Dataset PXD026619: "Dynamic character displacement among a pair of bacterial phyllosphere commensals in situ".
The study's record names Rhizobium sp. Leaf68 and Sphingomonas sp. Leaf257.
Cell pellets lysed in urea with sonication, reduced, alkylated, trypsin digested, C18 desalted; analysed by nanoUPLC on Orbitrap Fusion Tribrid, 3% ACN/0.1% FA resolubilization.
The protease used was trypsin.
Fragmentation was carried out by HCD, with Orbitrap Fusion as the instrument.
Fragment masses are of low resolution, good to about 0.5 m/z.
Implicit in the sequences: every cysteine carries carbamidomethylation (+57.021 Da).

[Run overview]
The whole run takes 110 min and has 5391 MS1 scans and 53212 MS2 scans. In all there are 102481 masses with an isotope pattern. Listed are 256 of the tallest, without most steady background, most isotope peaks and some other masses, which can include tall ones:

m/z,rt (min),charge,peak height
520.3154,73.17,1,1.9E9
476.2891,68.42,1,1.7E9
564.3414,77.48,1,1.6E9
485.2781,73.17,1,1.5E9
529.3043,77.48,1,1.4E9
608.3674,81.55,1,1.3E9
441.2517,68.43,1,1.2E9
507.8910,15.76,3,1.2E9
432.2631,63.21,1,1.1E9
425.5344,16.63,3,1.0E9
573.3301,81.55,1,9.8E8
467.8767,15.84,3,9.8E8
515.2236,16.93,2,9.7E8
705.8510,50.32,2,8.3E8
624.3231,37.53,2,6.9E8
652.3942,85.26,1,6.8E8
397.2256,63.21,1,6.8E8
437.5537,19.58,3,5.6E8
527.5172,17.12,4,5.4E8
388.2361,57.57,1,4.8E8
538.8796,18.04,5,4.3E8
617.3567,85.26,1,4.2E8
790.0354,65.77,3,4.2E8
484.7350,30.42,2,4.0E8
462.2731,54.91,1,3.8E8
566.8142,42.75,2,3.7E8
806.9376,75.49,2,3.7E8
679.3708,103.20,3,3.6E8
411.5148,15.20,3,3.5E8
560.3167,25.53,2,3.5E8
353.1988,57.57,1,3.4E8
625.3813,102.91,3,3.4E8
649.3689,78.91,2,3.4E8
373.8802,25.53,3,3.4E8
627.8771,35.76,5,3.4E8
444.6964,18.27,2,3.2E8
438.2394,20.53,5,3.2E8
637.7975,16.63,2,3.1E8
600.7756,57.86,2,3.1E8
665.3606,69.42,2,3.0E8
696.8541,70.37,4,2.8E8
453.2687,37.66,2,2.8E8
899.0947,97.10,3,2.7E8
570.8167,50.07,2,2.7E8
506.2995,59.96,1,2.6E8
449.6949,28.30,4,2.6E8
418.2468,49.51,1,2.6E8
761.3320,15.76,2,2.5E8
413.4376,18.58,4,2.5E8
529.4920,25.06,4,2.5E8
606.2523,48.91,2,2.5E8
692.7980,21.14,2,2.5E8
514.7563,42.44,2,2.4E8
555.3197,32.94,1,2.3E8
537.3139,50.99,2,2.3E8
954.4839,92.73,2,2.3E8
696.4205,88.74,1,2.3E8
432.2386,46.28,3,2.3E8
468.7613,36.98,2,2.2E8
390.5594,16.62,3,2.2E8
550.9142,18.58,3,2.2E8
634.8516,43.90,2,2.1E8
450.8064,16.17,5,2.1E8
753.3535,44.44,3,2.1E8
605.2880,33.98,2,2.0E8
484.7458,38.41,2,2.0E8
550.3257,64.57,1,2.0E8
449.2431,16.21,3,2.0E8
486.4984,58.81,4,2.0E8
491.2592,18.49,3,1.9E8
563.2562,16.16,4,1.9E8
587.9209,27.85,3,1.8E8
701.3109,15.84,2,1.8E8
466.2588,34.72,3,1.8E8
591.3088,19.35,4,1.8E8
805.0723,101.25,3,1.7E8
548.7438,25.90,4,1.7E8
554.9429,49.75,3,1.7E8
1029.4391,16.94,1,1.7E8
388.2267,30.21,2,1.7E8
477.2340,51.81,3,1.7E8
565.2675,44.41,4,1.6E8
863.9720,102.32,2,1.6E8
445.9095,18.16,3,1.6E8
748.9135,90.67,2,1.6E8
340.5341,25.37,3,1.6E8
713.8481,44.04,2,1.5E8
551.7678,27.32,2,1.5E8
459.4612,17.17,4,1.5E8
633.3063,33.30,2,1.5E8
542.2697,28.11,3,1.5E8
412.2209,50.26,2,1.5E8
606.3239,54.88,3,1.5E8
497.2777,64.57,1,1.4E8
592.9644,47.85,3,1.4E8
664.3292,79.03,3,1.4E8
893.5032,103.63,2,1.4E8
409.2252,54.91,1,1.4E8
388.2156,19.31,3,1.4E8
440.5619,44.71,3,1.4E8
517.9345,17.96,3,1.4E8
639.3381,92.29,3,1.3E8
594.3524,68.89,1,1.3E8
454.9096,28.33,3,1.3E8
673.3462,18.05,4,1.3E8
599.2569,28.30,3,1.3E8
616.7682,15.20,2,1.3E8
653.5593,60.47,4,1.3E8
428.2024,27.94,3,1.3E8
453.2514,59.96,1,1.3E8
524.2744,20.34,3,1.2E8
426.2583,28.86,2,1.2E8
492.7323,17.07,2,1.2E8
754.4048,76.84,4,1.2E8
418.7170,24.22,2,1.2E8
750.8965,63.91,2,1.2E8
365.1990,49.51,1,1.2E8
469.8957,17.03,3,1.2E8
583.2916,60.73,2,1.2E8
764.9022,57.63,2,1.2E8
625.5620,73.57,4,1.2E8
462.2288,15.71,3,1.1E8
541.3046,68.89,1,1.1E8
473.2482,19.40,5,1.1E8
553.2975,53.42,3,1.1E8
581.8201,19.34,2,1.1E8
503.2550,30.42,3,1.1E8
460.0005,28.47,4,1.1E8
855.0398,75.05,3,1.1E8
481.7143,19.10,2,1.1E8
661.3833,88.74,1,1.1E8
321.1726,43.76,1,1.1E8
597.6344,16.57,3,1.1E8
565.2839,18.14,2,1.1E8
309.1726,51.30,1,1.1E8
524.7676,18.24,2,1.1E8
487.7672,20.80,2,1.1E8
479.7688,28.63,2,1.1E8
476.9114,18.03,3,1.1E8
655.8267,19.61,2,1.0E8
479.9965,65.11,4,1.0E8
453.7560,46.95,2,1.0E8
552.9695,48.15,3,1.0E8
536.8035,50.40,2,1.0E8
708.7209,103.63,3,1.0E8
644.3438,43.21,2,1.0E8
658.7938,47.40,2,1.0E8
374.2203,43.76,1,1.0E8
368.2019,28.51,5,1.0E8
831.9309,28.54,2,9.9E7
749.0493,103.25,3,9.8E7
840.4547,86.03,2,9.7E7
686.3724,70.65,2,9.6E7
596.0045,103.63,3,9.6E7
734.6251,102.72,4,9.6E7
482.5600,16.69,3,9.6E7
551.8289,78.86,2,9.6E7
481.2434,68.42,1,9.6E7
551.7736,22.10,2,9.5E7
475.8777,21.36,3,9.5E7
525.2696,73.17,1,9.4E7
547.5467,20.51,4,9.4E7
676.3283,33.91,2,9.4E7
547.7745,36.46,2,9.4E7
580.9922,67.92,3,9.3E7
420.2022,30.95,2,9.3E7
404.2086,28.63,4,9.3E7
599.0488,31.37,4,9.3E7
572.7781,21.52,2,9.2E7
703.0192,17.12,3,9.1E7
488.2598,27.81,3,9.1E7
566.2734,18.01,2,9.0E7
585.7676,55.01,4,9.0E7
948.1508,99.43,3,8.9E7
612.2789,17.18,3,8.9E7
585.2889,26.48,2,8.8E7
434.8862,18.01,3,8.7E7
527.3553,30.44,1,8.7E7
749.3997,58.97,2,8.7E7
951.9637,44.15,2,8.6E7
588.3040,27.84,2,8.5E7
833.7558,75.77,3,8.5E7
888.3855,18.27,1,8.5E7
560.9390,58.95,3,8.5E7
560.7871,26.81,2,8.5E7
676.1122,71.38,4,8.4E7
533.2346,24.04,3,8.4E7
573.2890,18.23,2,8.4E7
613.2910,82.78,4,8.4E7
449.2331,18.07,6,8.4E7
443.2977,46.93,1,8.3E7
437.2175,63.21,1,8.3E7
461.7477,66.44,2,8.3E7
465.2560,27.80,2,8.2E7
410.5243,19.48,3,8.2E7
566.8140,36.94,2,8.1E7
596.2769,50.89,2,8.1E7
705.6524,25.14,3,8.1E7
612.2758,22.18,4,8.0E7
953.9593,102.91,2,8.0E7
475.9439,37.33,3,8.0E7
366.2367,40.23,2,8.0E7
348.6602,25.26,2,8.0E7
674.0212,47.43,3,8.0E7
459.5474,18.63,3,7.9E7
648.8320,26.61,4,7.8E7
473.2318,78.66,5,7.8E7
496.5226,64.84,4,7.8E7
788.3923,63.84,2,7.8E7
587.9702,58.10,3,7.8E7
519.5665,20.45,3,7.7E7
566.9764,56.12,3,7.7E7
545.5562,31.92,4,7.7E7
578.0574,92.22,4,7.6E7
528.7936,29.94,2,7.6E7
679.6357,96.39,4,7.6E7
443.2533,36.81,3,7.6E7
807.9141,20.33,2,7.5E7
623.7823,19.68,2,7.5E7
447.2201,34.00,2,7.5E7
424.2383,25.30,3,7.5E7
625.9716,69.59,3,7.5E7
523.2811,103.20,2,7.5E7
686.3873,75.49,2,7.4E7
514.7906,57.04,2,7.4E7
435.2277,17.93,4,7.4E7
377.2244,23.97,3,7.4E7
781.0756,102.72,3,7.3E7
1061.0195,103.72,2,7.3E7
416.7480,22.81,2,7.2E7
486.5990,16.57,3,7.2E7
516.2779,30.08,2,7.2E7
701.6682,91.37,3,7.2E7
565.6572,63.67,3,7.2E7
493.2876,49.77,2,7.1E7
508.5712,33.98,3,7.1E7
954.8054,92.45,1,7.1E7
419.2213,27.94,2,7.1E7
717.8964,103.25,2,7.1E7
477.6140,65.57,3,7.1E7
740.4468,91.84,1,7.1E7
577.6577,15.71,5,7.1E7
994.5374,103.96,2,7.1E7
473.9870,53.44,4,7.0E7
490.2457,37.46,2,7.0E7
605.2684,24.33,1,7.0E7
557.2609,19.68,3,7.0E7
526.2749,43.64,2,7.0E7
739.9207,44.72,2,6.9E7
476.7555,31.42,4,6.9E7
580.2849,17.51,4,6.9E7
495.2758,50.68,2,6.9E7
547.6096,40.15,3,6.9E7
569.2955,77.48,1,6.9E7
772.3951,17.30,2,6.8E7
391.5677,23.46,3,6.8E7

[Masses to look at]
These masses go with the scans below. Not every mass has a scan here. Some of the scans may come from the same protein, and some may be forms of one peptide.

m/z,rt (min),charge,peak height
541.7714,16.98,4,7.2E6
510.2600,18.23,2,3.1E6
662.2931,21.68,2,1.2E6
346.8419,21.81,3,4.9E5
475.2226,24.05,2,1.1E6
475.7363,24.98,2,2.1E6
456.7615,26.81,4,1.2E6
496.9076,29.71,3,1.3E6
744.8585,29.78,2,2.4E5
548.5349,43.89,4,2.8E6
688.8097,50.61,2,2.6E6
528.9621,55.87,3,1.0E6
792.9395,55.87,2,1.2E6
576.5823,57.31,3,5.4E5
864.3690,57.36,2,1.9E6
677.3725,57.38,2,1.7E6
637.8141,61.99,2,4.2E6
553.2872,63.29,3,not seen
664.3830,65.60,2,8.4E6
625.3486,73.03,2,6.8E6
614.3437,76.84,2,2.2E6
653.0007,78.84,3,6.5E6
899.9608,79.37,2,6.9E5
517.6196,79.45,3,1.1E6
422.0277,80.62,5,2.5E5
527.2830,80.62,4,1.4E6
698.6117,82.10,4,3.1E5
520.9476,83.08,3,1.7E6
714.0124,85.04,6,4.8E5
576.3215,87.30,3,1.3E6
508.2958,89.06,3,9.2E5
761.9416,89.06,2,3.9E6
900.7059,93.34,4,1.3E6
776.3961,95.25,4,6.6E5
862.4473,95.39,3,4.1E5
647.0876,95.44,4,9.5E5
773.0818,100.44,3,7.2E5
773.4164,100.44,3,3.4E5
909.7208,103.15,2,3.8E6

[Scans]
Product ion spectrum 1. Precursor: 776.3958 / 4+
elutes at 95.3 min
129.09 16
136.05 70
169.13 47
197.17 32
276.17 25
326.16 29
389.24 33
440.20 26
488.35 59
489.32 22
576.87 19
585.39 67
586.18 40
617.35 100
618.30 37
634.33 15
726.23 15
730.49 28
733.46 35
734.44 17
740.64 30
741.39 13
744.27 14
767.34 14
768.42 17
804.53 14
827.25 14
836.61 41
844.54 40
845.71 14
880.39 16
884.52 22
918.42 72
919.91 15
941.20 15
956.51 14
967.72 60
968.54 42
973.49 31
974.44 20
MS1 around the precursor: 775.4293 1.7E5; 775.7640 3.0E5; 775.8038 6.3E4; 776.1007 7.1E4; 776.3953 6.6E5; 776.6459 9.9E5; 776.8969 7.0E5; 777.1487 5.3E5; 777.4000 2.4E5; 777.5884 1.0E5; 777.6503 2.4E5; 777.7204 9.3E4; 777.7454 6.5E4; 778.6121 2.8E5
ID: SPHDCVALSYAGGDKLYVPVENLEVLTR [0.99]
From: Transcription-repair-coupling factor (mfd, A0ABU5LNW5, Sphingomonas sanguinis)
Labelled peaks: imm(Y) (136.05), y2 (276.17), y3 (389.24), y4 (488.35), y4 13C (489.32), y10 2+ (585.39), y5 (617.35), y5 13C (618.30), y6 (730.49), b7 (767.34), b16 2+ (836.61), y7 (844.54), y7 13C (845.71), b8 (880.39), b17 2+ (918.42), y8-NH3 (956.51), b18 2+ (967.72), y8 (973.49), y8 13C (974.44)

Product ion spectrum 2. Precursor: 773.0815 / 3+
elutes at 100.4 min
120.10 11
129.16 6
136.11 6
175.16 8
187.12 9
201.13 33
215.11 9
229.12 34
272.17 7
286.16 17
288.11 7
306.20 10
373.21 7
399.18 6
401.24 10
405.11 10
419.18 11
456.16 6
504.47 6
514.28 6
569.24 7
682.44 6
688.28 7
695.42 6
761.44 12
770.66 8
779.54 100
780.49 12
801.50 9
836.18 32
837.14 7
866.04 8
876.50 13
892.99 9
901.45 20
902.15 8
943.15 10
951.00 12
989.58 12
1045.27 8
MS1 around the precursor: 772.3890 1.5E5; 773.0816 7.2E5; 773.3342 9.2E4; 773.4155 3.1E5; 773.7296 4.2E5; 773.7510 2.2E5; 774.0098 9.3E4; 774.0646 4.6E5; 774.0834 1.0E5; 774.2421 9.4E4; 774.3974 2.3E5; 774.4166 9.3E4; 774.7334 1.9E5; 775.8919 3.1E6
ID: VEGFTLLPASEALLDEESIKR [0.99]
From: Transcription-repair-coupling factor (mfd, A0ABU5LNW5, Sphingomonas sanguinis)
Labelled peaks: imm(F) (120.10), y1 (175.16), a2 (201.13), b2 (229.12), b3 (286.16), y12 2+ (695.42), y6 (761.44), y14 2+ (779.54), y15 2+ (836.18), y7 (876.50), y16 2+ (892.99), y17 2+ (943.15), y8 (989.58), y19 2+ (1045.27)

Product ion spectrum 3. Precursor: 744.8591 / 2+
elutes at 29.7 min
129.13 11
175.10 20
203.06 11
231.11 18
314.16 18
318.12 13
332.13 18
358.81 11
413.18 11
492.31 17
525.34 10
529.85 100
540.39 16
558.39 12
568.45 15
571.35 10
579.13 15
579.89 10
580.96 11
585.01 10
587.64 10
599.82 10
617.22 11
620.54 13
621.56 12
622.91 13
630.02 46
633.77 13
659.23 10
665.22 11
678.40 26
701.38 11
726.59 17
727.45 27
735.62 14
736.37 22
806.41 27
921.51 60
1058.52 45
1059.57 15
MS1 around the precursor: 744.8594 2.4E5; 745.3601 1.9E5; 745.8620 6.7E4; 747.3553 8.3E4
ID: TETVHDQGEFAVR [0.99]
From: Transcription-repair-coupling factor (mfd, A0ABU5LNW5, Sphingomonas sanguinis)
Labelled peaks: y1 (175.10), a2 (203.06), b2 (231.11), b3-H2O (314.16), b3 (332.13), b4-H2O (413.18), y4 (492.31), y9 2+ (529.85), a5 (540.39), y11 2+ (630.02), b6-H2O (665.22), y6 (678.40), y7 (806.41), y8 (921.51), y9 (1058.52), y9 13C (1059.57)

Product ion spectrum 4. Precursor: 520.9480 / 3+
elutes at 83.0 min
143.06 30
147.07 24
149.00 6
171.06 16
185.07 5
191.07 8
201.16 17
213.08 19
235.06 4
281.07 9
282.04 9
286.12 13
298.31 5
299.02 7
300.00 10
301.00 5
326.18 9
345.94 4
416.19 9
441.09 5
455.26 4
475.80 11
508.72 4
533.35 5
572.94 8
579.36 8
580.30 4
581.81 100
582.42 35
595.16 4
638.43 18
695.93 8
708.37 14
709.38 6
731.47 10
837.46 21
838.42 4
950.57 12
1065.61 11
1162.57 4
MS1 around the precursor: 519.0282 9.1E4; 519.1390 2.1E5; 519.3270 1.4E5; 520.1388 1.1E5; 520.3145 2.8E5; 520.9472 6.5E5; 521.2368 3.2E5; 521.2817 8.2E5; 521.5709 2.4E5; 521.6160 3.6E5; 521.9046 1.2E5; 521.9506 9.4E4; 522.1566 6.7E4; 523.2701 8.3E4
ID: VADLPDIEEYLRK [0.99]
From: Transcription-repair-coupling factor (mfd, A0ABU5LNW5, Sphingomonas sanguinis)
Labelled peaks: a2 (143.06), y1 (147.07), b2 (171.06), b3 (286.12), y3 (416.19), y7 2+ (475.80), y8 2+ (533.35), y9-H2O 2+ (572.94), y4 (579.36), y4 13C (580.30), y9 2+ (581.81), y10 2+ (638.43), y11 2+ (695.93), y5 (708.37), y5 13C (709.38), y12 2+ (731.47), y6 (837.46), y6 13C (838.42), y7 (950.57), y8 (1065.61), y9 (1162.57)

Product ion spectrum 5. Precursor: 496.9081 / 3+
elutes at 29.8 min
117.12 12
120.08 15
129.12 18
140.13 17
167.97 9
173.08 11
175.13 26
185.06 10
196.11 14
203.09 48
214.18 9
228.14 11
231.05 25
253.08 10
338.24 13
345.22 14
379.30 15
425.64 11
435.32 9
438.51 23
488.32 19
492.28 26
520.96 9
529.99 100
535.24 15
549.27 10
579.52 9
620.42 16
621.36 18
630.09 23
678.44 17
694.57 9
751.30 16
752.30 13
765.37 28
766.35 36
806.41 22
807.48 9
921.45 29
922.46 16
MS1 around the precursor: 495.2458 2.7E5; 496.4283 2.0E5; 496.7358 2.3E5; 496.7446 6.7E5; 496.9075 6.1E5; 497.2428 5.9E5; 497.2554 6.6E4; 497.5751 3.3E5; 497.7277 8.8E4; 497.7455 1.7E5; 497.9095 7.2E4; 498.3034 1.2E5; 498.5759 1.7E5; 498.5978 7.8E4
Same neutral mass as scan 3, at another charge and at about the same time. The peaks in common include that scan's b2, y1, y4, y6, y7, y8, y9 2+ and y11 2+.
ID: TETVHDQGEFAVR [0.99]
From: Transcription-repair-coupling factor (mfd, A0ABU5LNW5, Sphingomonas sanguinis)
Labelled peaks: imm(F) (120.08), y3 2+ (173.08), y1 (175.13), a2 (203.09), b2 (231.05), y3 (345.22), y4 (492.28), y9 2+ (529.99), y10 2+ (579.52), y5 (621.36), y11 2+ (630.09), y6 (678.44), y12 2+ (694.57), y7 (806.41), y7 13C (807.48), y8 (921.45), y8 13C (922.46)

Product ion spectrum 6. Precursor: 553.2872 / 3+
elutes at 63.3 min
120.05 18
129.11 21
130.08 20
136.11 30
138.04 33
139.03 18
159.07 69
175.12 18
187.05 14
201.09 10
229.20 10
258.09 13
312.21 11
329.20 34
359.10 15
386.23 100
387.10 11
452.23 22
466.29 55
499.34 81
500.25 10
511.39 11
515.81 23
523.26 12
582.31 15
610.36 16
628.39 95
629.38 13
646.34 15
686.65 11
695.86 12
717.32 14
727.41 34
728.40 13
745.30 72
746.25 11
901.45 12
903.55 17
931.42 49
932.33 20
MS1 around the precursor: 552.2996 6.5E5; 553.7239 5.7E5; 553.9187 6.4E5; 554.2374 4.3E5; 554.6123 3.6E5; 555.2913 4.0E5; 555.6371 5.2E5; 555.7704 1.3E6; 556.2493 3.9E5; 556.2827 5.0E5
ID: AGRPEAYWVELGPGR [0.99]
From: SAM-dependent methyltransferase (N4G62_16580, A0ABU5LV87, Sphingomonas sanguinis)
Labelled peaks: b2 (129.11), imm(Y) (136.11), imm(W) (159.07), y1 (175.12), y3-NH3 (312.21), y3 (329.20), y4 (386.23), y4 13C (387.10), b8 2+ (466.29), y5 (499.34), y5 13C (500.25), b5 (511.39), b9 2+ (515.81), b6 (582.31), y6-H2O (610.36), y6 (628.39), y6 13C (629.38), y7 (727.41), y7 13C (728.40), b7 (745.30), b7 13C (746.25), b8 (931.42), b8 13C (932.33)

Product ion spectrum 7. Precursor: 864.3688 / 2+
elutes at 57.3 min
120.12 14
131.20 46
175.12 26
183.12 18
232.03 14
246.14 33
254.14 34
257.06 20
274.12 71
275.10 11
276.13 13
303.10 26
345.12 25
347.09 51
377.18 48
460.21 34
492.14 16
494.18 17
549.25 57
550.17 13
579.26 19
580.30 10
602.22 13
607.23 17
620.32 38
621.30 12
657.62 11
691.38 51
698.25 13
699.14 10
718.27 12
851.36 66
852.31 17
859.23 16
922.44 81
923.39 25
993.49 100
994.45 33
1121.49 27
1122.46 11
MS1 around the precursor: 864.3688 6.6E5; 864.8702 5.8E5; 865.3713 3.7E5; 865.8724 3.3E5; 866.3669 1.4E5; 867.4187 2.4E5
ID: LCADFQAACAAGDMAR [0.99]
From: 4-hydroxy-tetrahydrodipicolinate synthase (dapA, A0ABU5LL65, Sphingomonas sanguinis)
Labelled peaks: imm(F) (120.12), y1 (175.12), y2 or a2 (246.14), b2-NH3 (257.06), b2 (274.12), b3 (345.12), y3 (377.18), b4 (460.21), y4 (492.14), y5 (549.25), y5 13C (550.17), a5 (579.26), y6-H2O (602.22), b5 (607.23), y6 (620.32), y6 13C (621.30), y7 (691.38), b6-NH3 (718.27), y8 (851.36), y8 13C (852.31), y9 (922.44), y9 13C (923.39), y10 (993.49), y10 13C (994.45), y11 (1121.49), y11 13C (1122.46)

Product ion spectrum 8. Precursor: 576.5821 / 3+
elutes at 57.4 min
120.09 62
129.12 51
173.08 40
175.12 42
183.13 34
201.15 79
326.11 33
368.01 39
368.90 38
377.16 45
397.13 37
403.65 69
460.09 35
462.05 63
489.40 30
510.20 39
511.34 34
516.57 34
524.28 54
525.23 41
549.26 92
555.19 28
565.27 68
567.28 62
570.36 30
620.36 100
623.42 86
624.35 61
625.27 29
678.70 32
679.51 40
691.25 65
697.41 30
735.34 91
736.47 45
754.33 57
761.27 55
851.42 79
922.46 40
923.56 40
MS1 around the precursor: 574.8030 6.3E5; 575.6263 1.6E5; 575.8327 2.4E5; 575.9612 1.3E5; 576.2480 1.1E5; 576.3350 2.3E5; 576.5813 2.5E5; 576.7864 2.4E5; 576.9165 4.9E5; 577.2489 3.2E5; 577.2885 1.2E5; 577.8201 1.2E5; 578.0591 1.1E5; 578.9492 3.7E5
The same neutral mass as scan 7, in a different charge state and at about the same time. Shared peaks include that scan's b4, y1, y3, y5, y6, y7, y8 and y9.
ID: LCADFQAACAAGDMAR [0.99]
From: 4-hydroxy-tetrahydrodipicolinate synthase (dapA, A0ABU5LL65, Sphingomonas sanguinis)
Labelled peaks: imm(F) (120.09), y1 (175.12), y3 (377.16), b4 (460.09), y9 2+ (462.05), y5 (549.26), b10 2+ (555.19), y6 (620.36), y7 (691.25), b6 (735.34), b6 13C (736.47), y8 (851.42), y9 (922.46)

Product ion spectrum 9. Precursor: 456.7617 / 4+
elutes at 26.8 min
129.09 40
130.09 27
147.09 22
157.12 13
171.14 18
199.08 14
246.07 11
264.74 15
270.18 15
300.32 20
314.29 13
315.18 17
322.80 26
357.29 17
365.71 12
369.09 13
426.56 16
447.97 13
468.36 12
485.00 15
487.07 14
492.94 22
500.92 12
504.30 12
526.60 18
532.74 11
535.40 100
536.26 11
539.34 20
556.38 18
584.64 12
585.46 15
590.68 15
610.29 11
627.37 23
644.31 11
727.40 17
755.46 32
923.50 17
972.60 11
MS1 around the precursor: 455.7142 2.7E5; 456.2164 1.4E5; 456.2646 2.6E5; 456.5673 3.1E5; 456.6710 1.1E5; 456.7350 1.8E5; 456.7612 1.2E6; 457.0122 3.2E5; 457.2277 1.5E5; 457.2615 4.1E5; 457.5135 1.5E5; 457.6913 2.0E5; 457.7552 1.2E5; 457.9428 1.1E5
ID: KRAEAAQPGSFRPLPAK [0.95]
From: Transcription-repair-coupling factor (mfd, A0ABU5LNW5, Sphingomonas sanguinis)
Labelled peaks: y1-H2O (129.09), y1 (147.09), b6 2+ (314.29), y3 (315.18), y10 3+ (357.29), y9 2+ (487.07), y10 2+ (535.40), b5-NH3 (539.34), b5 (556.38), b6-NH3 (610.29), b6 (627.37), a7 (727.40), b7 or b14 2+ (755.46), y9 (972.60)

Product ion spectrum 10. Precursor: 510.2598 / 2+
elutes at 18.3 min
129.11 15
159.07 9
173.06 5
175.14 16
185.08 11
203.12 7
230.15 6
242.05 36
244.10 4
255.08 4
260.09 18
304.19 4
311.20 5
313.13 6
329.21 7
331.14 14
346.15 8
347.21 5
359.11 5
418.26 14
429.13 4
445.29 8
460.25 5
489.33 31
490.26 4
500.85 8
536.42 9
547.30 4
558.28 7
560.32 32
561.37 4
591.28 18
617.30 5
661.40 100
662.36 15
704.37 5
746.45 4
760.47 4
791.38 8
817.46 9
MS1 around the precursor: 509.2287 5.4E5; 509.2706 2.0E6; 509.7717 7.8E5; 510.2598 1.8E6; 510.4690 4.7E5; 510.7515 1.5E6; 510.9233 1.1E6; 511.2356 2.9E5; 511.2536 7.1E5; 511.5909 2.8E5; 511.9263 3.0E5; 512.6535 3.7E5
ID: DSGVTAAATAR [0.99]
From: Transcription-repair-coupling factor (mfd, A0ABU5LNW5, Sphingomonas sanguinis)
Labelled peaks: y1 (175.14), b2-H2O (185.08), b2 (203.12), b3-H2O (242.05), b3 (260.09), y3-H2O (329.21), a4 (331.14), y3 (347.21), b4 (359.11), y4 (418.26), b5 (460.25), y5 (489.33), y5 13C (490.26), y6 (560.32), y6 13C (561.37), y7 (661.40), y7 13C (662.36), a9 (746.45), y8 (760.47), y9 (817.46)

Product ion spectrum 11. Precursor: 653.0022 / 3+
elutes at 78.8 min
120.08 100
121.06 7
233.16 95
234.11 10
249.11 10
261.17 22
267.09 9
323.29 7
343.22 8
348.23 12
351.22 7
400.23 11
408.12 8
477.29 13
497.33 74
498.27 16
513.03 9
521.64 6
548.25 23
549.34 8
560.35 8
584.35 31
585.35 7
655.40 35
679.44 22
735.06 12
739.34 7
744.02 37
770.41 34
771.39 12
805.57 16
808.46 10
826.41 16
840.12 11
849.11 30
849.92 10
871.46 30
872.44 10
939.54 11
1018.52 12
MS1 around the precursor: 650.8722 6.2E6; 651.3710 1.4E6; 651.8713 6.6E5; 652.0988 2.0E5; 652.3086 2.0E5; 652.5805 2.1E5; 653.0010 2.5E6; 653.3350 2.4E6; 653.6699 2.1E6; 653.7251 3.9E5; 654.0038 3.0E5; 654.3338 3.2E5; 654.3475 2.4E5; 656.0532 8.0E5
ID: LFPLHEAMFTDASPGPVK [0.99]
From: 4-hydroxy-tetrahydrodipicolinate synthase (dapA, A0ABU5LL65, Sphingomonas sanguinis)
Labelled peaks: imm(F) (120.08), a2 (233.16), y5 2+ (249.11), b2 (261.17), y3 (343.22), y4 (400.23), y5 (497.33), y5 13C (498.27), y6 (584.35), y7 (655.40), y14-H2O 2+ (735.06), y14 2+ (744.02), y8 (770.41), y8 13C (771.39), b7 (808.46), y16-H2O 2+ (840.12), y16 2+ (849.11), y9 (871.46), y9 13C (872.44), b8 (939.54), y10 (1018.52)

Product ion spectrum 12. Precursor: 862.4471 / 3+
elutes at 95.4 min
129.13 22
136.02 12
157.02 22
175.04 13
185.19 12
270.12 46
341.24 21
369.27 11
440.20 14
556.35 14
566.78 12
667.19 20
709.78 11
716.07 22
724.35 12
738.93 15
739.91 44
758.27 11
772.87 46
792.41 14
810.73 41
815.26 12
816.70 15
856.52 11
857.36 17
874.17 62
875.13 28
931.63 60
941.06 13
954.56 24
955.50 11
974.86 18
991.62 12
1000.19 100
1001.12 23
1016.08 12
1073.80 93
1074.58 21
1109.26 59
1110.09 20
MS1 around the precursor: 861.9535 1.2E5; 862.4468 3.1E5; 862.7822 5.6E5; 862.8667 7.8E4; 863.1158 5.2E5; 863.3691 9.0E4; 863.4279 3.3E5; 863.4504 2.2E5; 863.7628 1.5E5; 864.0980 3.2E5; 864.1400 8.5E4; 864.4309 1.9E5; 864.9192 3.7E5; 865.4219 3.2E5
ID: GVLVAFHDNRPPNVDGLFAYVER [0.99]
From: Transcription-repair-coupling factor (mfd, A0ABU5LNW5, Sphingomonas sanguinis)
Labelled peaks: a2 (129.13), imm(Y) (136.02), b2 (157.02), y1 (175.04), b4 2+ (185.19), b3 (270.12), a4 (341.24), b4 (369.27), b5 (440.20), y17 3+ (667.19), b13 2+ (709.78), y18 3+ (716.07), b7 (724.35), y13 2+ (738.93), y19 3+ (739.91), y20 3+ (772.87), y21 3+ (810.73), b15 2+ or y14 2+ (816.70), p-H2O 3+ (856.52), y15 2+ (874.17), y16 2+ (931.63), y8 (954.56), y8 13C (955.50), b18 2+ (974.86), y17 2+ (1000.19), y18 2+ (1073.80), y19 2+ (1109.26)

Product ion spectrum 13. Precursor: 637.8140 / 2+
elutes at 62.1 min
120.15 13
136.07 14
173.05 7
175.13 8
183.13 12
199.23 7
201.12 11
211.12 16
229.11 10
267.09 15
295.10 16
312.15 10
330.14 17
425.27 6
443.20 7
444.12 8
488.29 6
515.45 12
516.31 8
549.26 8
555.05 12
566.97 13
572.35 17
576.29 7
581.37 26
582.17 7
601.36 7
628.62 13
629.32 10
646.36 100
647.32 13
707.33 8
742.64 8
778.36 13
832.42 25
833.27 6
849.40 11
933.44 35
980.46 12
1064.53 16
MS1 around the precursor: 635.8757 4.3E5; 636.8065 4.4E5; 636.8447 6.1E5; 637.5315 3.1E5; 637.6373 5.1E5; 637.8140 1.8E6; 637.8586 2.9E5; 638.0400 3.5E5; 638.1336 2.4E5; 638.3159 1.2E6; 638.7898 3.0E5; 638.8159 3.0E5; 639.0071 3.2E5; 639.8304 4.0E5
ID: LPMTWPSEASR [0.99]
From: 4-hydroxy-tetrahydrodipicolinate synthase (dapA, A0ABU5LL65, Sphingomonas sanguinis)
Labelled peaks: y1 (175.13), a2 (183.13), b2 (211.12), b4-H2O (425.27), b4 (443.20), y4-H2O (444.12), y5 (549.26), y10-H2O 2+ (572.35), y10 2+ (581.37), a5 (601.36), y6 (646.36), y6 13C (647.32), y7 (832.42), y7 13C (833.27), y8 (933.44), y9 (1064.53)

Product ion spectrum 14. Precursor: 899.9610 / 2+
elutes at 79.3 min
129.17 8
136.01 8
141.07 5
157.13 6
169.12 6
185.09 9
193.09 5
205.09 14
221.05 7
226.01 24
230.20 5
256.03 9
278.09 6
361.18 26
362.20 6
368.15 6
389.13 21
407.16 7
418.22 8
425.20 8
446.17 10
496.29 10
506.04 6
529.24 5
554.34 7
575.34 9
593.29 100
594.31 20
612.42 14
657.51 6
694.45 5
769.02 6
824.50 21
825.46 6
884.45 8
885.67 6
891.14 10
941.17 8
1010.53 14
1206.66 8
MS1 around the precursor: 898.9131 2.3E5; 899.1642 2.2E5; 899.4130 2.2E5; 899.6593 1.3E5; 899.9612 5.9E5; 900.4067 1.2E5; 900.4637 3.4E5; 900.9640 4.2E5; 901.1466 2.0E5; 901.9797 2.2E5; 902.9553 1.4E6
ID: ALAVTRPDWPVPAGYGE [0.99]
From: SAM-dependent methyltransferase (N4G62_16580, A0ABU5LV87, Sphingomonas sanguinis)
Labelled peaks: imm(Y) (136.01), a2 (157.13), b2 (185.09), y2 (205.09), b3 (256.03), y3 (368.15), y4-H2O (407.16), y4 (425.20), y5 (496.29), b10 2+ (554.34), y6-H2O (575.34), y6 (593.29), b6 (612.42), b8 (824.50), b8 13C (825.46), p-H2O 2+ (891.14), b9 (1010.53), b11 (1206.66)

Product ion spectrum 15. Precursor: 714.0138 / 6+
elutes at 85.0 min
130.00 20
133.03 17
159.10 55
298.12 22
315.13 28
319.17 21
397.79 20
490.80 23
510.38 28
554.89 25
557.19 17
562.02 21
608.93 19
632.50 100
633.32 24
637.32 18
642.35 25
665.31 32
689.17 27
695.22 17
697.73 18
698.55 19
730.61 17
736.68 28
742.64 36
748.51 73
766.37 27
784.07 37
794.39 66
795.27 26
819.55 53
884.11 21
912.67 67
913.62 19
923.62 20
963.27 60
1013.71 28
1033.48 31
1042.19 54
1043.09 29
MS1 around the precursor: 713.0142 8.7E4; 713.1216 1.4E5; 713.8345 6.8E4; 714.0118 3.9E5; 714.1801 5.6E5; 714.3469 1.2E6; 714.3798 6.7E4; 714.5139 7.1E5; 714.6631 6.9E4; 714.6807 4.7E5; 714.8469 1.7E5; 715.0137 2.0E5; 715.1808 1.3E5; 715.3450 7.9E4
ID: FRDFVEWQISEGSTALVACGTTGEAATMPKDEHFHVVR [0.90]
From: 4-hydroxy-tetrahydrodipicolinate synthase (dapA, A0ABU5LL65, Sphingomonas sanguinis)
Labelled peaks: imm(W) (159.10), b6 2+ or y6 2+ (397.79), b7 2+ (490.80), y4 (510.38), b8 2+ (554.89), y10 2+ (632.50), a5 (637.32), b5 (665.31), y19 3+ (695.22), y20 3+ or y12 2+ (748.51), y13 2+ (784.07), y6 or b6 (794.39), y14 2+ (819.55), y15 2+ (884.11), y16 2+ (912.67), y7 (923.62), y18 2+ (1013.71), y19 2+ (1042.19)

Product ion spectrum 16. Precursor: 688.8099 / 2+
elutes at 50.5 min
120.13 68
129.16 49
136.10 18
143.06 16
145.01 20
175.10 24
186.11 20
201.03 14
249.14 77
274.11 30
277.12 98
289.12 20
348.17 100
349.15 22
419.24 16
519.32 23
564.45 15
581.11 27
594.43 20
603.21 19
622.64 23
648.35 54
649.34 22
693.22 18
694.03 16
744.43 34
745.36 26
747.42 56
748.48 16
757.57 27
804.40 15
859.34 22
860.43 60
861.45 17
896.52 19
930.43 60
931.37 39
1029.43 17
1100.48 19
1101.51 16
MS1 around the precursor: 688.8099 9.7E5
ID: FEAVADYYENR [0.99]
From: Transcription-repair-coupling factor (mfd, A0ABU5LNW5, Sphingomonas sanguinis)
Labelled peaks: imm(Y) (136.10), y1 (175.10), a2 (249.14), b2 (277.12), y2 (289.12), b3 (348.17), a4 (419.24), y5 (744.43), y6 (859.34), y7 (930.43), y7 13C (931.37), y8 (1029.43), y9 (1100.48), y9 13C (1101.51)

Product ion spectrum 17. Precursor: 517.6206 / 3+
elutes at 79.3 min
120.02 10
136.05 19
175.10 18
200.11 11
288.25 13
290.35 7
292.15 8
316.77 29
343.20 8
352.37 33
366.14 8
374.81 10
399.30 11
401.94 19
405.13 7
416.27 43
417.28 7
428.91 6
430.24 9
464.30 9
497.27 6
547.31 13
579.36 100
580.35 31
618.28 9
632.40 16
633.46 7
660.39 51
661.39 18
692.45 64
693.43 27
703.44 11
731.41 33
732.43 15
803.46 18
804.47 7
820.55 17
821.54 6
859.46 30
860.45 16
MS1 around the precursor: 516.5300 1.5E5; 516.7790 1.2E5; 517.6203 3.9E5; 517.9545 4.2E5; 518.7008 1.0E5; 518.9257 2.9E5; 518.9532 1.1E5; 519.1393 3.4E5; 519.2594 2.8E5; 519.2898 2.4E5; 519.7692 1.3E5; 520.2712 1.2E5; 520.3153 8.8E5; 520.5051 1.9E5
ID: ADRFGLAQLYQLR [0.99]
From: Transcription-repair-coupling factor (mfd, A0ABU5LNW5, Sphingomonas sanguinis)
Labelled peaks: imm(F) (120.02), imm(Y) (136.05), y1 (175.10), y2 (288.25), y4 2+ (290.35), b3 (343.20), b7 2+ (366.14), y3-NH3 (399.30), y3 (416.27), y3 13C (417.28), b8 2+ (430.24), b5 (547.31), y4 (579.36), y4 13C (580.35), b11 2+ (632.40), b6 (660.39), b6 13C (661.39), y5 (692.45), y5 13C (693.43), b7 (731.41), b7 13C (732.43), y6-NH3 (803.46), y6-NH3 13C (804.47), y6 (820.55), y6 13C (821.54), b8 (859.46), b8 13C (860.45)

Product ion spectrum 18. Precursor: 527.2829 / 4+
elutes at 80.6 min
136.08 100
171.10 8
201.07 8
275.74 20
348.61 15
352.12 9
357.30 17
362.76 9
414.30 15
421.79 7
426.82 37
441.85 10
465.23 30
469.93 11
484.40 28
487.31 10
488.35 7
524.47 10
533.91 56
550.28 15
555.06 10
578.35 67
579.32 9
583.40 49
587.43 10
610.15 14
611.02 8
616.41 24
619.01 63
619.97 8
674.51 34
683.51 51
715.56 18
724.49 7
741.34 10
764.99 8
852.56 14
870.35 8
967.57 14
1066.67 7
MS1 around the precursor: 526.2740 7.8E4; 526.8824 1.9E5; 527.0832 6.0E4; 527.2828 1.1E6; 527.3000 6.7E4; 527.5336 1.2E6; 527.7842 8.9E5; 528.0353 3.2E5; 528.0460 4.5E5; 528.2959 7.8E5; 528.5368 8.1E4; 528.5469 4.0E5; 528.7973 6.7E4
ID: AAHANIYEAVVDHVEALRK [0.99]
From: Transcription-repair-coupling factor (mfd, A0ABU5LNW5, Sphingomonas sanguinis)
Labelled peaks: imm(Y) (136.08), y7 2+ (426.82), b5 (465.23), y8 2+ (484.40), y4 (487.31), y9 2+ (533.91), b6 (578.35), b6 13C (579.32), y10 2+ (583.40), y5 (616.41), y11 2+ (619.01), y12-H2O 2+ (674.51), y12 2+ (683.51), y6 (715.56), b7-NH3 (724.49), b7 (741.34), y13 2+ (764.99), y7 (852.56), b8 (870.35), y8 (967.57), y9 (1066.67)

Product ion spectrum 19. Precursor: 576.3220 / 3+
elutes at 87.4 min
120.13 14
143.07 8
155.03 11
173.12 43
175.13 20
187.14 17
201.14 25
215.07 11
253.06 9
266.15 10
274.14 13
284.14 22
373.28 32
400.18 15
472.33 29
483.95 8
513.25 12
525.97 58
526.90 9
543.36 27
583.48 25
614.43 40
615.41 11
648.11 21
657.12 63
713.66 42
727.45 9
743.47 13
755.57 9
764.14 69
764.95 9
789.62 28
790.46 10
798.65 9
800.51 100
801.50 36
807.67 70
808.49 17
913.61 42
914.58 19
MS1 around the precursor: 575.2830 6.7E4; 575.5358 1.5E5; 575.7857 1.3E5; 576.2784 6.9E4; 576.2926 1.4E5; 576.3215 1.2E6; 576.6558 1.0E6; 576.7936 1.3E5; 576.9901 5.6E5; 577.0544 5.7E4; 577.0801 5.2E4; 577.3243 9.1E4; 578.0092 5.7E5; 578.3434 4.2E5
ID: no peptide assigned

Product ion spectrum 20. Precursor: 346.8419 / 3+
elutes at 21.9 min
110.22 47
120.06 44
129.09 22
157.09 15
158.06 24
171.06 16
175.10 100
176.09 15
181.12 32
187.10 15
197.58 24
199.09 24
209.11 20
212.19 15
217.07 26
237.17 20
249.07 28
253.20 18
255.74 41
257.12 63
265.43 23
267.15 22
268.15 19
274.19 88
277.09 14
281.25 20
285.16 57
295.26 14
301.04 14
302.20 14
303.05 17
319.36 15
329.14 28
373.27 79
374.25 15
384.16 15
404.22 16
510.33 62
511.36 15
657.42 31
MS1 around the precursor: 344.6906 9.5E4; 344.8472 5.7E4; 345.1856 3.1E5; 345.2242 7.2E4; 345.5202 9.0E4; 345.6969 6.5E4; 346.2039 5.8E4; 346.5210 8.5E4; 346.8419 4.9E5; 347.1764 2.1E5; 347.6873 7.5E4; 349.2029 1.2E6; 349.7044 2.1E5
ID: DEHFHVVR [0.80] / something else [0.20]
From: 4-hydroxy-tetrahydrodipicolinate synthase (dapA, A0ABU5LL65, Sphingomonas sanguinis), if the peptide is right
Labelled peaks: imm(H) (110.22), imm(F) (120.06), y1-H2O (157.09), y1-NH3 (158.06), y1 (175.10), y3 2+ (187.10), a2 (217.07), y4 2+ (255.74), b4 2+ or y6 3+ (265.43), y2 (274.19), y5 2+ (329.14), y3 (373.27), y3 13C (374.25), y4 (510.33), y4 13C (511.36), y5 (657.42)

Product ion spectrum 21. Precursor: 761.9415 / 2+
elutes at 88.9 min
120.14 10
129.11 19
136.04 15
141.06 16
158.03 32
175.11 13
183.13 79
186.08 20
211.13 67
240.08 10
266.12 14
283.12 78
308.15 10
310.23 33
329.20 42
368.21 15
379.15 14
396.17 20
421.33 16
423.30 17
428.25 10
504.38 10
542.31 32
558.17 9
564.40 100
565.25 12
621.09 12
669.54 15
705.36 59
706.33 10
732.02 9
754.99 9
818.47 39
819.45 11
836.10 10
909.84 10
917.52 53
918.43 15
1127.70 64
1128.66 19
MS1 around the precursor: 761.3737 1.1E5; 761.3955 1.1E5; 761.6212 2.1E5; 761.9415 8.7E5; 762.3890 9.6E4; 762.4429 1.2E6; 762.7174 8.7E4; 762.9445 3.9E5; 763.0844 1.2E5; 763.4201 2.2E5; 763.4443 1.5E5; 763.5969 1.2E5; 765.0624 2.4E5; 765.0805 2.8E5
ID: NAPLPIVLYNVPGR [0.99]
From: 4-hydroxy-tetrahydrodipicolinate synthase (dapA, A0ABU5LL65, Sphingomonas sanguinis)
Labelled peaks: imm(Y) (136.04), a2 (158.03), y1 (175.11), b2 (186.08), b3-NH3 (266.12), b3 (283.12), y3 (329.20), a4 (368.21), b4-NH3 (379.15), b4 (396.17), y4 (428.25), y5 (542.31), y10 2+ (564.40), y11 2+ (621.09), y12 2+ (669.54), y6 (705.36), y6 13C (706.33), y7 (818.47), y7 13C (819.45), y8 (917.52), y8 13C (918.43), y10 (1127.70), y10 13C (1128.66)

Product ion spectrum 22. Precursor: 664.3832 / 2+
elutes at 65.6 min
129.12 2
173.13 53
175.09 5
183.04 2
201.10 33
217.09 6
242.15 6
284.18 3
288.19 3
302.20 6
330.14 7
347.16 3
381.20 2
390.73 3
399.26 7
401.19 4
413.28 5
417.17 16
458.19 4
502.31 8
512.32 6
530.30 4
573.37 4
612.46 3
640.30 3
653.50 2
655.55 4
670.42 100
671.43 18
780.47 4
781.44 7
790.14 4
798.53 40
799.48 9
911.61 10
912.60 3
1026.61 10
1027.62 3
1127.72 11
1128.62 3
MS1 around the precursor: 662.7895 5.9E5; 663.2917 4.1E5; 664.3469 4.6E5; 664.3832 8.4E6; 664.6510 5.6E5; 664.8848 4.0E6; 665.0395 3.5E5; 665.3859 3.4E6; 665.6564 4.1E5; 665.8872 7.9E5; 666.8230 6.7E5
ID: TVTDIQPATLIR [0.99]
From: 4-hydroxy-tetrahydrodipicolinate synthase (dapA, A0ABU5LL65, Sphingomonas sanguinis)
Labelled peaks: a2 (173.13), y1 (175.09), b2-H2O (183.04), b2 (201.10), b3-H2O (284.18), y2 (288.19), b3 (302.20), y7-H2O 2+ (390.73), b4-H2O (399.26), y3 (401.19), b4 (417.17), b5-H2O (512.32), b5 (530.30), y5 (573.37), b6-H2O (640.30), y6-NH3 (653.50), p-H2O 2+ (655.55), y6 (670.42), y6 13C (671.43), y7-H2O (780.47), y7-NH3 (781.44), y7 (798.53), y7 13C (799.48), y8 (911.61), y8 13C (912.60), y9 (1026.61), y9 13C (1027.62), y10 (1127.72), y10 13C (1128.62)

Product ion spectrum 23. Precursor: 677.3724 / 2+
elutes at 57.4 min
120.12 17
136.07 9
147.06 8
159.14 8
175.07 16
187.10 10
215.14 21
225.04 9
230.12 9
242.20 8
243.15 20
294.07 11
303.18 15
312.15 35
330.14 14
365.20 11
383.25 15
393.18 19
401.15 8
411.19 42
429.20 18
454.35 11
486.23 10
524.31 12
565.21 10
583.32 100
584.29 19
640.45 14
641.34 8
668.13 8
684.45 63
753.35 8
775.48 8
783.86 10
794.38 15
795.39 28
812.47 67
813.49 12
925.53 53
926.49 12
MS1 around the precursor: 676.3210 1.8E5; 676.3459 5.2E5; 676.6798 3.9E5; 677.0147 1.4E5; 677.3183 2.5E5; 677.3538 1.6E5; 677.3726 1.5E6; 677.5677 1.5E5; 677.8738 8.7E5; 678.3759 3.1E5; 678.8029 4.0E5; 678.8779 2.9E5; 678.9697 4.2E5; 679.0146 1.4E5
ID: ELSVIQTPPVDR [0.99]
From: Transcription-repair-coupling factor (mfd, A0ABU5LNW5, Sphingomonas sanguinis)
Labelled peaks: y1 (175.07), a2 (215.14), b2-H2O (225.04), b2 (243.15), b3-H2O (312.15), b3 (330.14), a4 (401.15), b4-H2O (411.19), b4 (429.20), y4 (486.23), b5-H2O (524.31), y5 (583.32), y5 13C (584.29), p-H2O 2+ (668.13), y6 (684.45), b7-H2O (753.35), y7-H2O (794.38), y7-NH3 (795.39), y7 (812.47), y7 13C (813.49), y8 (925.53), y8 13C (926.49)

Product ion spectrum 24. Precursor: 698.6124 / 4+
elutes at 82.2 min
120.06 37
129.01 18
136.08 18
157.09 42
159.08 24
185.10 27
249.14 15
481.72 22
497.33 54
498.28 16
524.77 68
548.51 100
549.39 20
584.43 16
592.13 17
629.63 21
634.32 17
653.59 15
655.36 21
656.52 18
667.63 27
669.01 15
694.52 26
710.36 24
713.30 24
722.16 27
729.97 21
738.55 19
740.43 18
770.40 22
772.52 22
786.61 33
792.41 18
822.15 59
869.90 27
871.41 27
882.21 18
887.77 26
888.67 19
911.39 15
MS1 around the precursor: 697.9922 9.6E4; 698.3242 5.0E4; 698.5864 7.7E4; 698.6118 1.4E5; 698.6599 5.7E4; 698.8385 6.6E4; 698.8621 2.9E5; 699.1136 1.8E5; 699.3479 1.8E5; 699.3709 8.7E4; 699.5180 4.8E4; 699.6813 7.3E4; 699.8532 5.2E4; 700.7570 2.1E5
Compared with scan 11, this peptide measures about 834.44 Da heavier. Recurring here: that scan's y5, y5 2+, y6, y7, y8 and y9.
ID: ALELHDRLFPLHEAMFTDASPGPVK [0.99]
From: 4-hydroxy-tetrahydrodipicolinate synthase (dapA, A0ABU5LL65, Sphingomonas sanguinis)
Labelled peaks: imm(F) (120.06), a2 (157.09), b2 (185.10), y5 2+ (249.14), y5 (497.33), y5 13C (498.28), b13 3+ (524.77), b9 2+ or b14 3+ (548.51), y6 (584.43), b15 3+ (592.13), b11 2+ (653.59), y7 (655.36), b12 2+ (722.16), y8 (770.40), b13 2+ (786.61), b14 2+ (822.15), y23 3+ (869.90), y9 (871.41), b15 2+ (887.77)

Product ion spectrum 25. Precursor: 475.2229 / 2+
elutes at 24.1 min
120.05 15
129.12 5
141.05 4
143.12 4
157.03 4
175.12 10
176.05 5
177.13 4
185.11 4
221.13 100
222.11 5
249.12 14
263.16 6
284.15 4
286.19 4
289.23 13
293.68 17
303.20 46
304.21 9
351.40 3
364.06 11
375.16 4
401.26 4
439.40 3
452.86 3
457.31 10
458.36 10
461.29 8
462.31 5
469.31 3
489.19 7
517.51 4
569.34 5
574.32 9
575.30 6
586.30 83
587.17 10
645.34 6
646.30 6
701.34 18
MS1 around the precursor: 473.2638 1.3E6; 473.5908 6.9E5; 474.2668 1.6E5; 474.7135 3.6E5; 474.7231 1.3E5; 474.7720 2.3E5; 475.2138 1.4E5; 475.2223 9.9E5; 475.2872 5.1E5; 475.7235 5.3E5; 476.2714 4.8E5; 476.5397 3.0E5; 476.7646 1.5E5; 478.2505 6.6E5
ID: TFDPADQR [0.99]
From: Transcription-repair-coupling factor (mfd, A0ABU5LNW5, Sphingomonas sanguinis)
Labelled peaks: imm(F) (120.05), y1-H2O (157.03), y1 (175.12), a2 (221.13), b2 (249.12), y2-NH3 (286.19), y5 2+ (293.68), y2 (303.20), b3 (364.06), y3-NH3 (401.26), b4 (461.29), y4 (489.19), y5-NH3 (569.34), y5 (586.30), y5 13C (587.17), y6 (701.34)

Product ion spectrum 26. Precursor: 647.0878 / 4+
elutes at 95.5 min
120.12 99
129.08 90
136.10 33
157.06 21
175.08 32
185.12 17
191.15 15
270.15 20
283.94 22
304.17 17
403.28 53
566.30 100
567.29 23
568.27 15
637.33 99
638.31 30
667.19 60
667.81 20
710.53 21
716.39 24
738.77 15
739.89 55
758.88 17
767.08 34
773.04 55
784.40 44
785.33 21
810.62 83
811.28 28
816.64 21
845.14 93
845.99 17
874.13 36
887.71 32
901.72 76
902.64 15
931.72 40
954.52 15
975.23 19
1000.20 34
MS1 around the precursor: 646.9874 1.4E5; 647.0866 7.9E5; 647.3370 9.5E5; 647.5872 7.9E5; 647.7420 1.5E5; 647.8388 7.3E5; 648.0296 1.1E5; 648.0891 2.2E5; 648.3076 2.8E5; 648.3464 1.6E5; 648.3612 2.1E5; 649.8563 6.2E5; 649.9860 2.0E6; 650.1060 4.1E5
Same neutral mass as scan 12, at another charge and at about the same time. Recurring here: scan 12's y15 2+, y16 2+, y17 2+, y17 3+, y18 3+, y19 3+, y20 3+ and y21 3+.
ID: GVLVAFHDNRPPNVDGLFAYVER [0.99]
From: Transcription-repair-coupling factor (mfd, A0ABU5LNW5, Sphingomonas sanguinis)
Labelled peaks: imm(F) (120.12), a2 (129.08), imm(Y) (136.10), b2 (157.06), y1 (175.08), b4 2+ (185.12), b3 (270.15), y4 2+ (283.94), y2 (304.17), y3 (403.28), y4 (566.30), y4 13C (567.29), y5 (637.33), y5 13C (638.31), y17 3+ (667.19), y18 3+ (716.39), y13 2+ (738.77), y19 3+ (739.89), b14 2+ (758.88), y20 3+ (773.04), y6 (784.40), y6 13C (785.33), y21 3+ (810.62), b15 2+ (816.64), b16 2+ (845.14), y15 2+ (874.13), b17 2+ (901.72), y16 2+ (931.72), y8 (954.52), b18 2+ (975.23), y17 2+ (1000.20)

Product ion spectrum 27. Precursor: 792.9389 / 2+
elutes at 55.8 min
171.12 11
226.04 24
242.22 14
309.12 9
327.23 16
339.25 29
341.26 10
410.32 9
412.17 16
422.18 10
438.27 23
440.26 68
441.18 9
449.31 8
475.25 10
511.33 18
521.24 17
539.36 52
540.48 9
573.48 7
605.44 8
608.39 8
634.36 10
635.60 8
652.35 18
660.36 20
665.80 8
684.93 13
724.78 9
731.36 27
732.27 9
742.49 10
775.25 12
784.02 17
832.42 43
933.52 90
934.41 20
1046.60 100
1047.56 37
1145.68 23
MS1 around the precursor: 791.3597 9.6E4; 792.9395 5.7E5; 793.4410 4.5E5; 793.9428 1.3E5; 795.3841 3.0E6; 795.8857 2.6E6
ID: TPQLVLTTANAATQR [0.99]
From: Transcription-repair-coupling factor (mfd, A0ABU5LNW5, Sphingomonas sanguinis)
Labelled peaks: a2 (171.12), b3-H2O (309.12), b3 (327.23), b4-H2O (422.18), b4 (440.26), b4 13C (441.18), y4 (475.25), a5 (511.33), b5-H2O (521.24), b5 (539.36), b5 13C (540.48), y11 2+ (573.48), b6-H2O (634.36), b6 (652.35), y6 (660.36), y13-H2O 2+ (684.93), y7 (731.36), y7 13C (732.27), y14 2+ (742.49), p-H2O 2+ (784.02), y8 (832.42), y9 (933.52), y9 13C (934.41), y10 (1046.60), y10 13C (1047.56), y11 (1145.68)

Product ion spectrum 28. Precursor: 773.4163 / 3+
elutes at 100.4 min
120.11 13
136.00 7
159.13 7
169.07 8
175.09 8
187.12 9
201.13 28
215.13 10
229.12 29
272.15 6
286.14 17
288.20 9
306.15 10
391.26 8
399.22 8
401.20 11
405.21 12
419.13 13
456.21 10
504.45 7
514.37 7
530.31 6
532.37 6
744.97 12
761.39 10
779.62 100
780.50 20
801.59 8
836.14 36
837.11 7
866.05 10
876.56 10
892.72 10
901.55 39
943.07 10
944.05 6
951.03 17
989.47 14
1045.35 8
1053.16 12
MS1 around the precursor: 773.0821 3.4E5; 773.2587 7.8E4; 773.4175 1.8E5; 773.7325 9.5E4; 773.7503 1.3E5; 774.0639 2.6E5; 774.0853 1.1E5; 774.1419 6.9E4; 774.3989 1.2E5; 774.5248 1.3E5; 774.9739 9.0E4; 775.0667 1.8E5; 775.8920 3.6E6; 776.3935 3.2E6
ID: VEGFTLLPASEALLDEESIKR at M+1 [0.99]
From: Transcription-repair-coupling factor (mfd, A0ABU5LNW5, Sphingomonas sanguinis)
Labelled peaks: imm(F) (120.11), y1 (175.09), a2 (201.13), b2 (229.12), b3 (286.14), y3-NH3 (399.22), a4 (405.21), y6 (761.39), y14 2+ (779.62), y15 2+ (836.14), y7 (876.56), y16 2+ (892.72), y17 2+ (943.07), y8 (989.47), y19 2+ (1045.35)

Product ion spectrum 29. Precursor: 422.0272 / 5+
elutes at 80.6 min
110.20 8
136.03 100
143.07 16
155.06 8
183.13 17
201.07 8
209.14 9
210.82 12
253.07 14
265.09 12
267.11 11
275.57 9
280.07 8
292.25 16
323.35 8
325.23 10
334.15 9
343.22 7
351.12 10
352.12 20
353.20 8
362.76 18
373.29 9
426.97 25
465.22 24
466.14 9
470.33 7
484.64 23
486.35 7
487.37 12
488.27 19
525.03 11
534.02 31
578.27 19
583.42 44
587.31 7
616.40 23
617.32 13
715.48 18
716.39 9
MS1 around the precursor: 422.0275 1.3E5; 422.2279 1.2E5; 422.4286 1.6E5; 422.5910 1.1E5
Same neutral mass as scan 18, at another charge and at about the same time. The peaks in common include that scan's b5, b6, y4, y5, y6, y9 2+ and y10 2+.
ID: AAHANIYEAVVDHVEALRK [0.99]
From: Transcription-repair-coupling factor (mfd, A0ABU5LNW5, Sphingomonas sanguinis)
Labelled peaks: imm(H) (110.20), imm(Y) (136.03), b2 (143.07), b3 (280.07), b4 (351.12), b5 (465.22), b5 13C (466.14), y4-NH3 (470.33), y4 (487.37), y9 2+ (534.02), b6 (578.27), y10 2+ (583.42), y5 (616.40), y6 (715.48), y6 13C (716.39)

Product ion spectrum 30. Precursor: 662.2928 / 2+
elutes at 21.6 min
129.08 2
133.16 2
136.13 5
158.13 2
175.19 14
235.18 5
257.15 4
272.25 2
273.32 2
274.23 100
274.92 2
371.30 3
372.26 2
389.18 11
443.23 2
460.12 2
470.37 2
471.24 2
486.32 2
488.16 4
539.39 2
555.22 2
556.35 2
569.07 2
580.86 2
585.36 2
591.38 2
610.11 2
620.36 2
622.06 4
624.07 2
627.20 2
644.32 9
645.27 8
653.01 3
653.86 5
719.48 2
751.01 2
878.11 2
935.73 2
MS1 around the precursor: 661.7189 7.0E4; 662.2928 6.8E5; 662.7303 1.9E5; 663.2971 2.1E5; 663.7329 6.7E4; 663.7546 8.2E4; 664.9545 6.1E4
ID: no peptide assigned

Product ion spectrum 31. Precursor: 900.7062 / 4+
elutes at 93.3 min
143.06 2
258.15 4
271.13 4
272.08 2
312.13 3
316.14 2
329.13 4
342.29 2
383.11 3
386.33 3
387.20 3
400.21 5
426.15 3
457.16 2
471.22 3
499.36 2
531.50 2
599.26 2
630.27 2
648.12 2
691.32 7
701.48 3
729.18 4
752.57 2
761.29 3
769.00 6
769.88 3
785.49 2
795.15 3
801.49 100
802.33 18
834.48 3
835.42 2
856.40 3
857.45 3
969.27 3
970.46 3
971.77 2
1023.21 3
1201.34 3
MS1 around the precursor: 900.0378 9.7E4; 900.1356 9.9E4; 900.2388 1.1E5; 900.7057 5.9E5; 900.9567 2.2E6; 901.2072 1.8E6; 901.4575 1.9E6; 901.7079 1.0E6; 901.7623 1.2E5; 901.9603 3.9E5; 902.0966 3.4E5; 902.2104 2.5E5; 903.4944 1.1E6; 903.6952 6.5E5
ID: AAQEAGADAALMVPPYYNRPSQEGIALHFAELAK [0.90]
From: 4-hydroxy-tetrahydrodipicolinate synthase (dapA, A0ABU5LL65, Sphingomonas sanguinis)
Labelled peaks: b2 (143.06), b3 (271.13), b4-NH3 (383.11), b4 (400.21), b5 (471.22), b7 (599.26), y21 3+ (801.49), b10 (856.40), y21 2+ (1201.34)

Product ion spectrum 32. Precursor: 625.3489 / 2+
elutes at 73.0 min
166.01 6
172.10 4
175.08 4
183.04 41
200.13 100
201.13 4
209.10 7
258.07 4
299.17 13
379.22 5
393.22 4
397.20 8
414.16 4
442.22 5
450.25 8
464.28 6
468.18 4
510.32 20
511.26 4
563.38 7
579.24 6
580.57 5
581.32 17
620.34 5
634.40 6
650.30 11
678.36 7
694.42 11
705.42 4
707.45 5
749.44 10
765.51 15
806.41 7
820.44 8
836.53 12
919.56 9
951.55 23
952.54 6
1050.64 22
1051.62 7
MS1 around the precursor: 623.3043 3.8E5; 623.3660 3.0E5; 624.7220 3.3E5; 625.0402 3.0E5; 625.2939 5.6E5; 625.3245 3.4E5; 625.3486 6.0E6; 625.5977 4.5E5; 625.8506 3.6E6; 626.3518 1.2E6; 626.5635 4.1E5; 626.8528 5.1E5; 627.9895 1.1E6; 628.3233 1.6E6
ID: AQVDAALAHAGLI [0.99]
From: a variant or close relative of 4-hydroxy-tetrahydrodipicolinate synthase (dapA, A0ABU5LL65, Sphingomonas sanguinis)
Labelled peaks: a2 (172.10), b2-NH3 (183.04), b2 (200.13), b3 (299.17), b4-NH3 (397.20), b4 (414.16), b5-NH3 (468.18), y5 (510.32), y5 13C (511.26), y6-H2O (563.38), y6 (581.32), y7 (694.42), y8 (765.51), y9 (836.53), y10 (951.55), y10 13C (952.54), y11 (1050.64), y11 13C (1051.62)

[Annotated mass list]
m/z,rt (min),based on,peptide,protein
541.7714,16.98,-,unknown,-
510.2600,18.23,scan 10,DSGVTAAATAR,mfd
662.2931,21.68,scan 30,unknown,-
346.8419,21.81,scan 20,DEHFHVVR (uncertain),"dapA, if the peptide is right"
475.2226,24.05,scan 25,TFDPADQR,mfd
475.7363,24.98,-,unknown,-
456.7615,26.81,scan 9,KRAEAAQPGSFRPLPAK,mfd
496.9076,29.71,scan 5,TETVHDQGEFAVR,mfd
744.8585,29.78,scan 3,TETVHDQGEFAVR,mfd
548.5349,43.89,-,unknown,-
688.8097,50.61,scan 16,FEAVADYYENR,mfd
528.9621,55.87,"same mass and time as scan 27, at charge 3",TPQLVLTTANAATQR,mfd
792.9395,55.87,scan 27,TPQLVLTTANAATQR,mfd
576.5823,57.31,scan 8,LCADFQAACAAGDMAR,dapA
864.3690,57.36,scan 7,LCADFQAACAAGDMAR,dapA
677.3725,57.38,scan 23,ELSVIQTPPVDR,mfd
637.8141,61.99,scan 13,LPMTWPSEASR,dapA
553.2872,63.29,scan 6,AGRPEAYWVELGPGR,SAM-dependent methyltransferase (A0ABU5LV87)
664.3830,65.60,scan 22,TVTDIQPATLIR,dapA
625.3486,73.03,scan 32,AQVDAALAHAGLI,a variant or close relative of dapA
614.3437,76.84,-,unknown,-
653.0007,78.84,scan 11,LFPLHEAMFTDASPGPVK,dapA
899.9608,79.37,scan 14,ALAVTRPDWPVPAGYGE,SAM-dependent methyltransferase (A0ABU5LV87)
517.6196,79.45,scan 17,ADRFGLAQLYQLR,mfd
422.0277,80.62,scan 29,AAHANIYEAVVDHVEALRK,mfd
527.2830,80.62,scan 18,AAHANIYEAVVDHVEALRK,mfd
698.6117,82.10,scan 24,ALELHDRLFPLHEAMFTDASPGPVK,dapA
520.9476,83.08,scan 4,VADLPDIEEYLRK,mfd
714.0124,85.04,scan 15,FRDFVEWQISEGSTALVACGTTGEAATMPKDEHFHVVR,dapA
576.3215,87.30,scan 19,unknown,-
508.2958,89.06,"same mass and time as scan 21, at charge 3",NAPLPIVLYNVPGR,dapA
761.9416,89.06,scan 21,NAPLPIVLYNVPGR,dapA
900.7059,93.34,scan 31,AAQEAGADAALMVPPYYNRPSQEGIALHFAELAK,dapA
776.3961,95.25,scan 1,SPHDCVALSYAGGDKLYVPVENLEVLTR,mfd
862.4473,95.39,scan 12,GVLVAFHDNRPPNVDGLFAYVER,mfd
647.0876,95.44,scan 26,GVLVAFHDNRPPNVDGLFAYVER,mfd
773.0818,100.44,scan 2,VEGFTLLPASEALLDEESIKR,mfd
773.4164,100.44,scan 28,VEGFTLLPASEALLDEESIKR at M+1,mfd
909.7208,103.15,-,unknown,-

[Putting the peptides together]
- Scans 1, 2, 3, 4, 5, 9, 10, 12, 16, 17, 18, 23, 25, 26, 27, 28 and 29: 13 peptides of Transcription-repair-coupling factor (mfd, A0ABU5LNW5, Sphingomonas sanguinis). These scans cover residues 102-116, 153-165, 194-201, 206-226, 284-322, 370-388, 515-542, 782-793, 829-841, 898-910 and 1092-1114 of its 1155 residues.
- Scans 6 and 14: 2 peptides of SAM-dependent methyltransferase (N4G62_16580, A0ABU5LV87, Sphingomonas sanguinis). These scans cover residues 84-98 and 344-360 of its 360 residues.
- Scans 7, 8, 11, 13, 15, 21, 22, 24, 31 and 32: 9 peptides of 4-hydroxy-tetrahydrodipicolinate synthase (dapA, A0ABU5LL65, Sphingomonas sanguinis) or of its close relatives. Scan 20 may belong here too.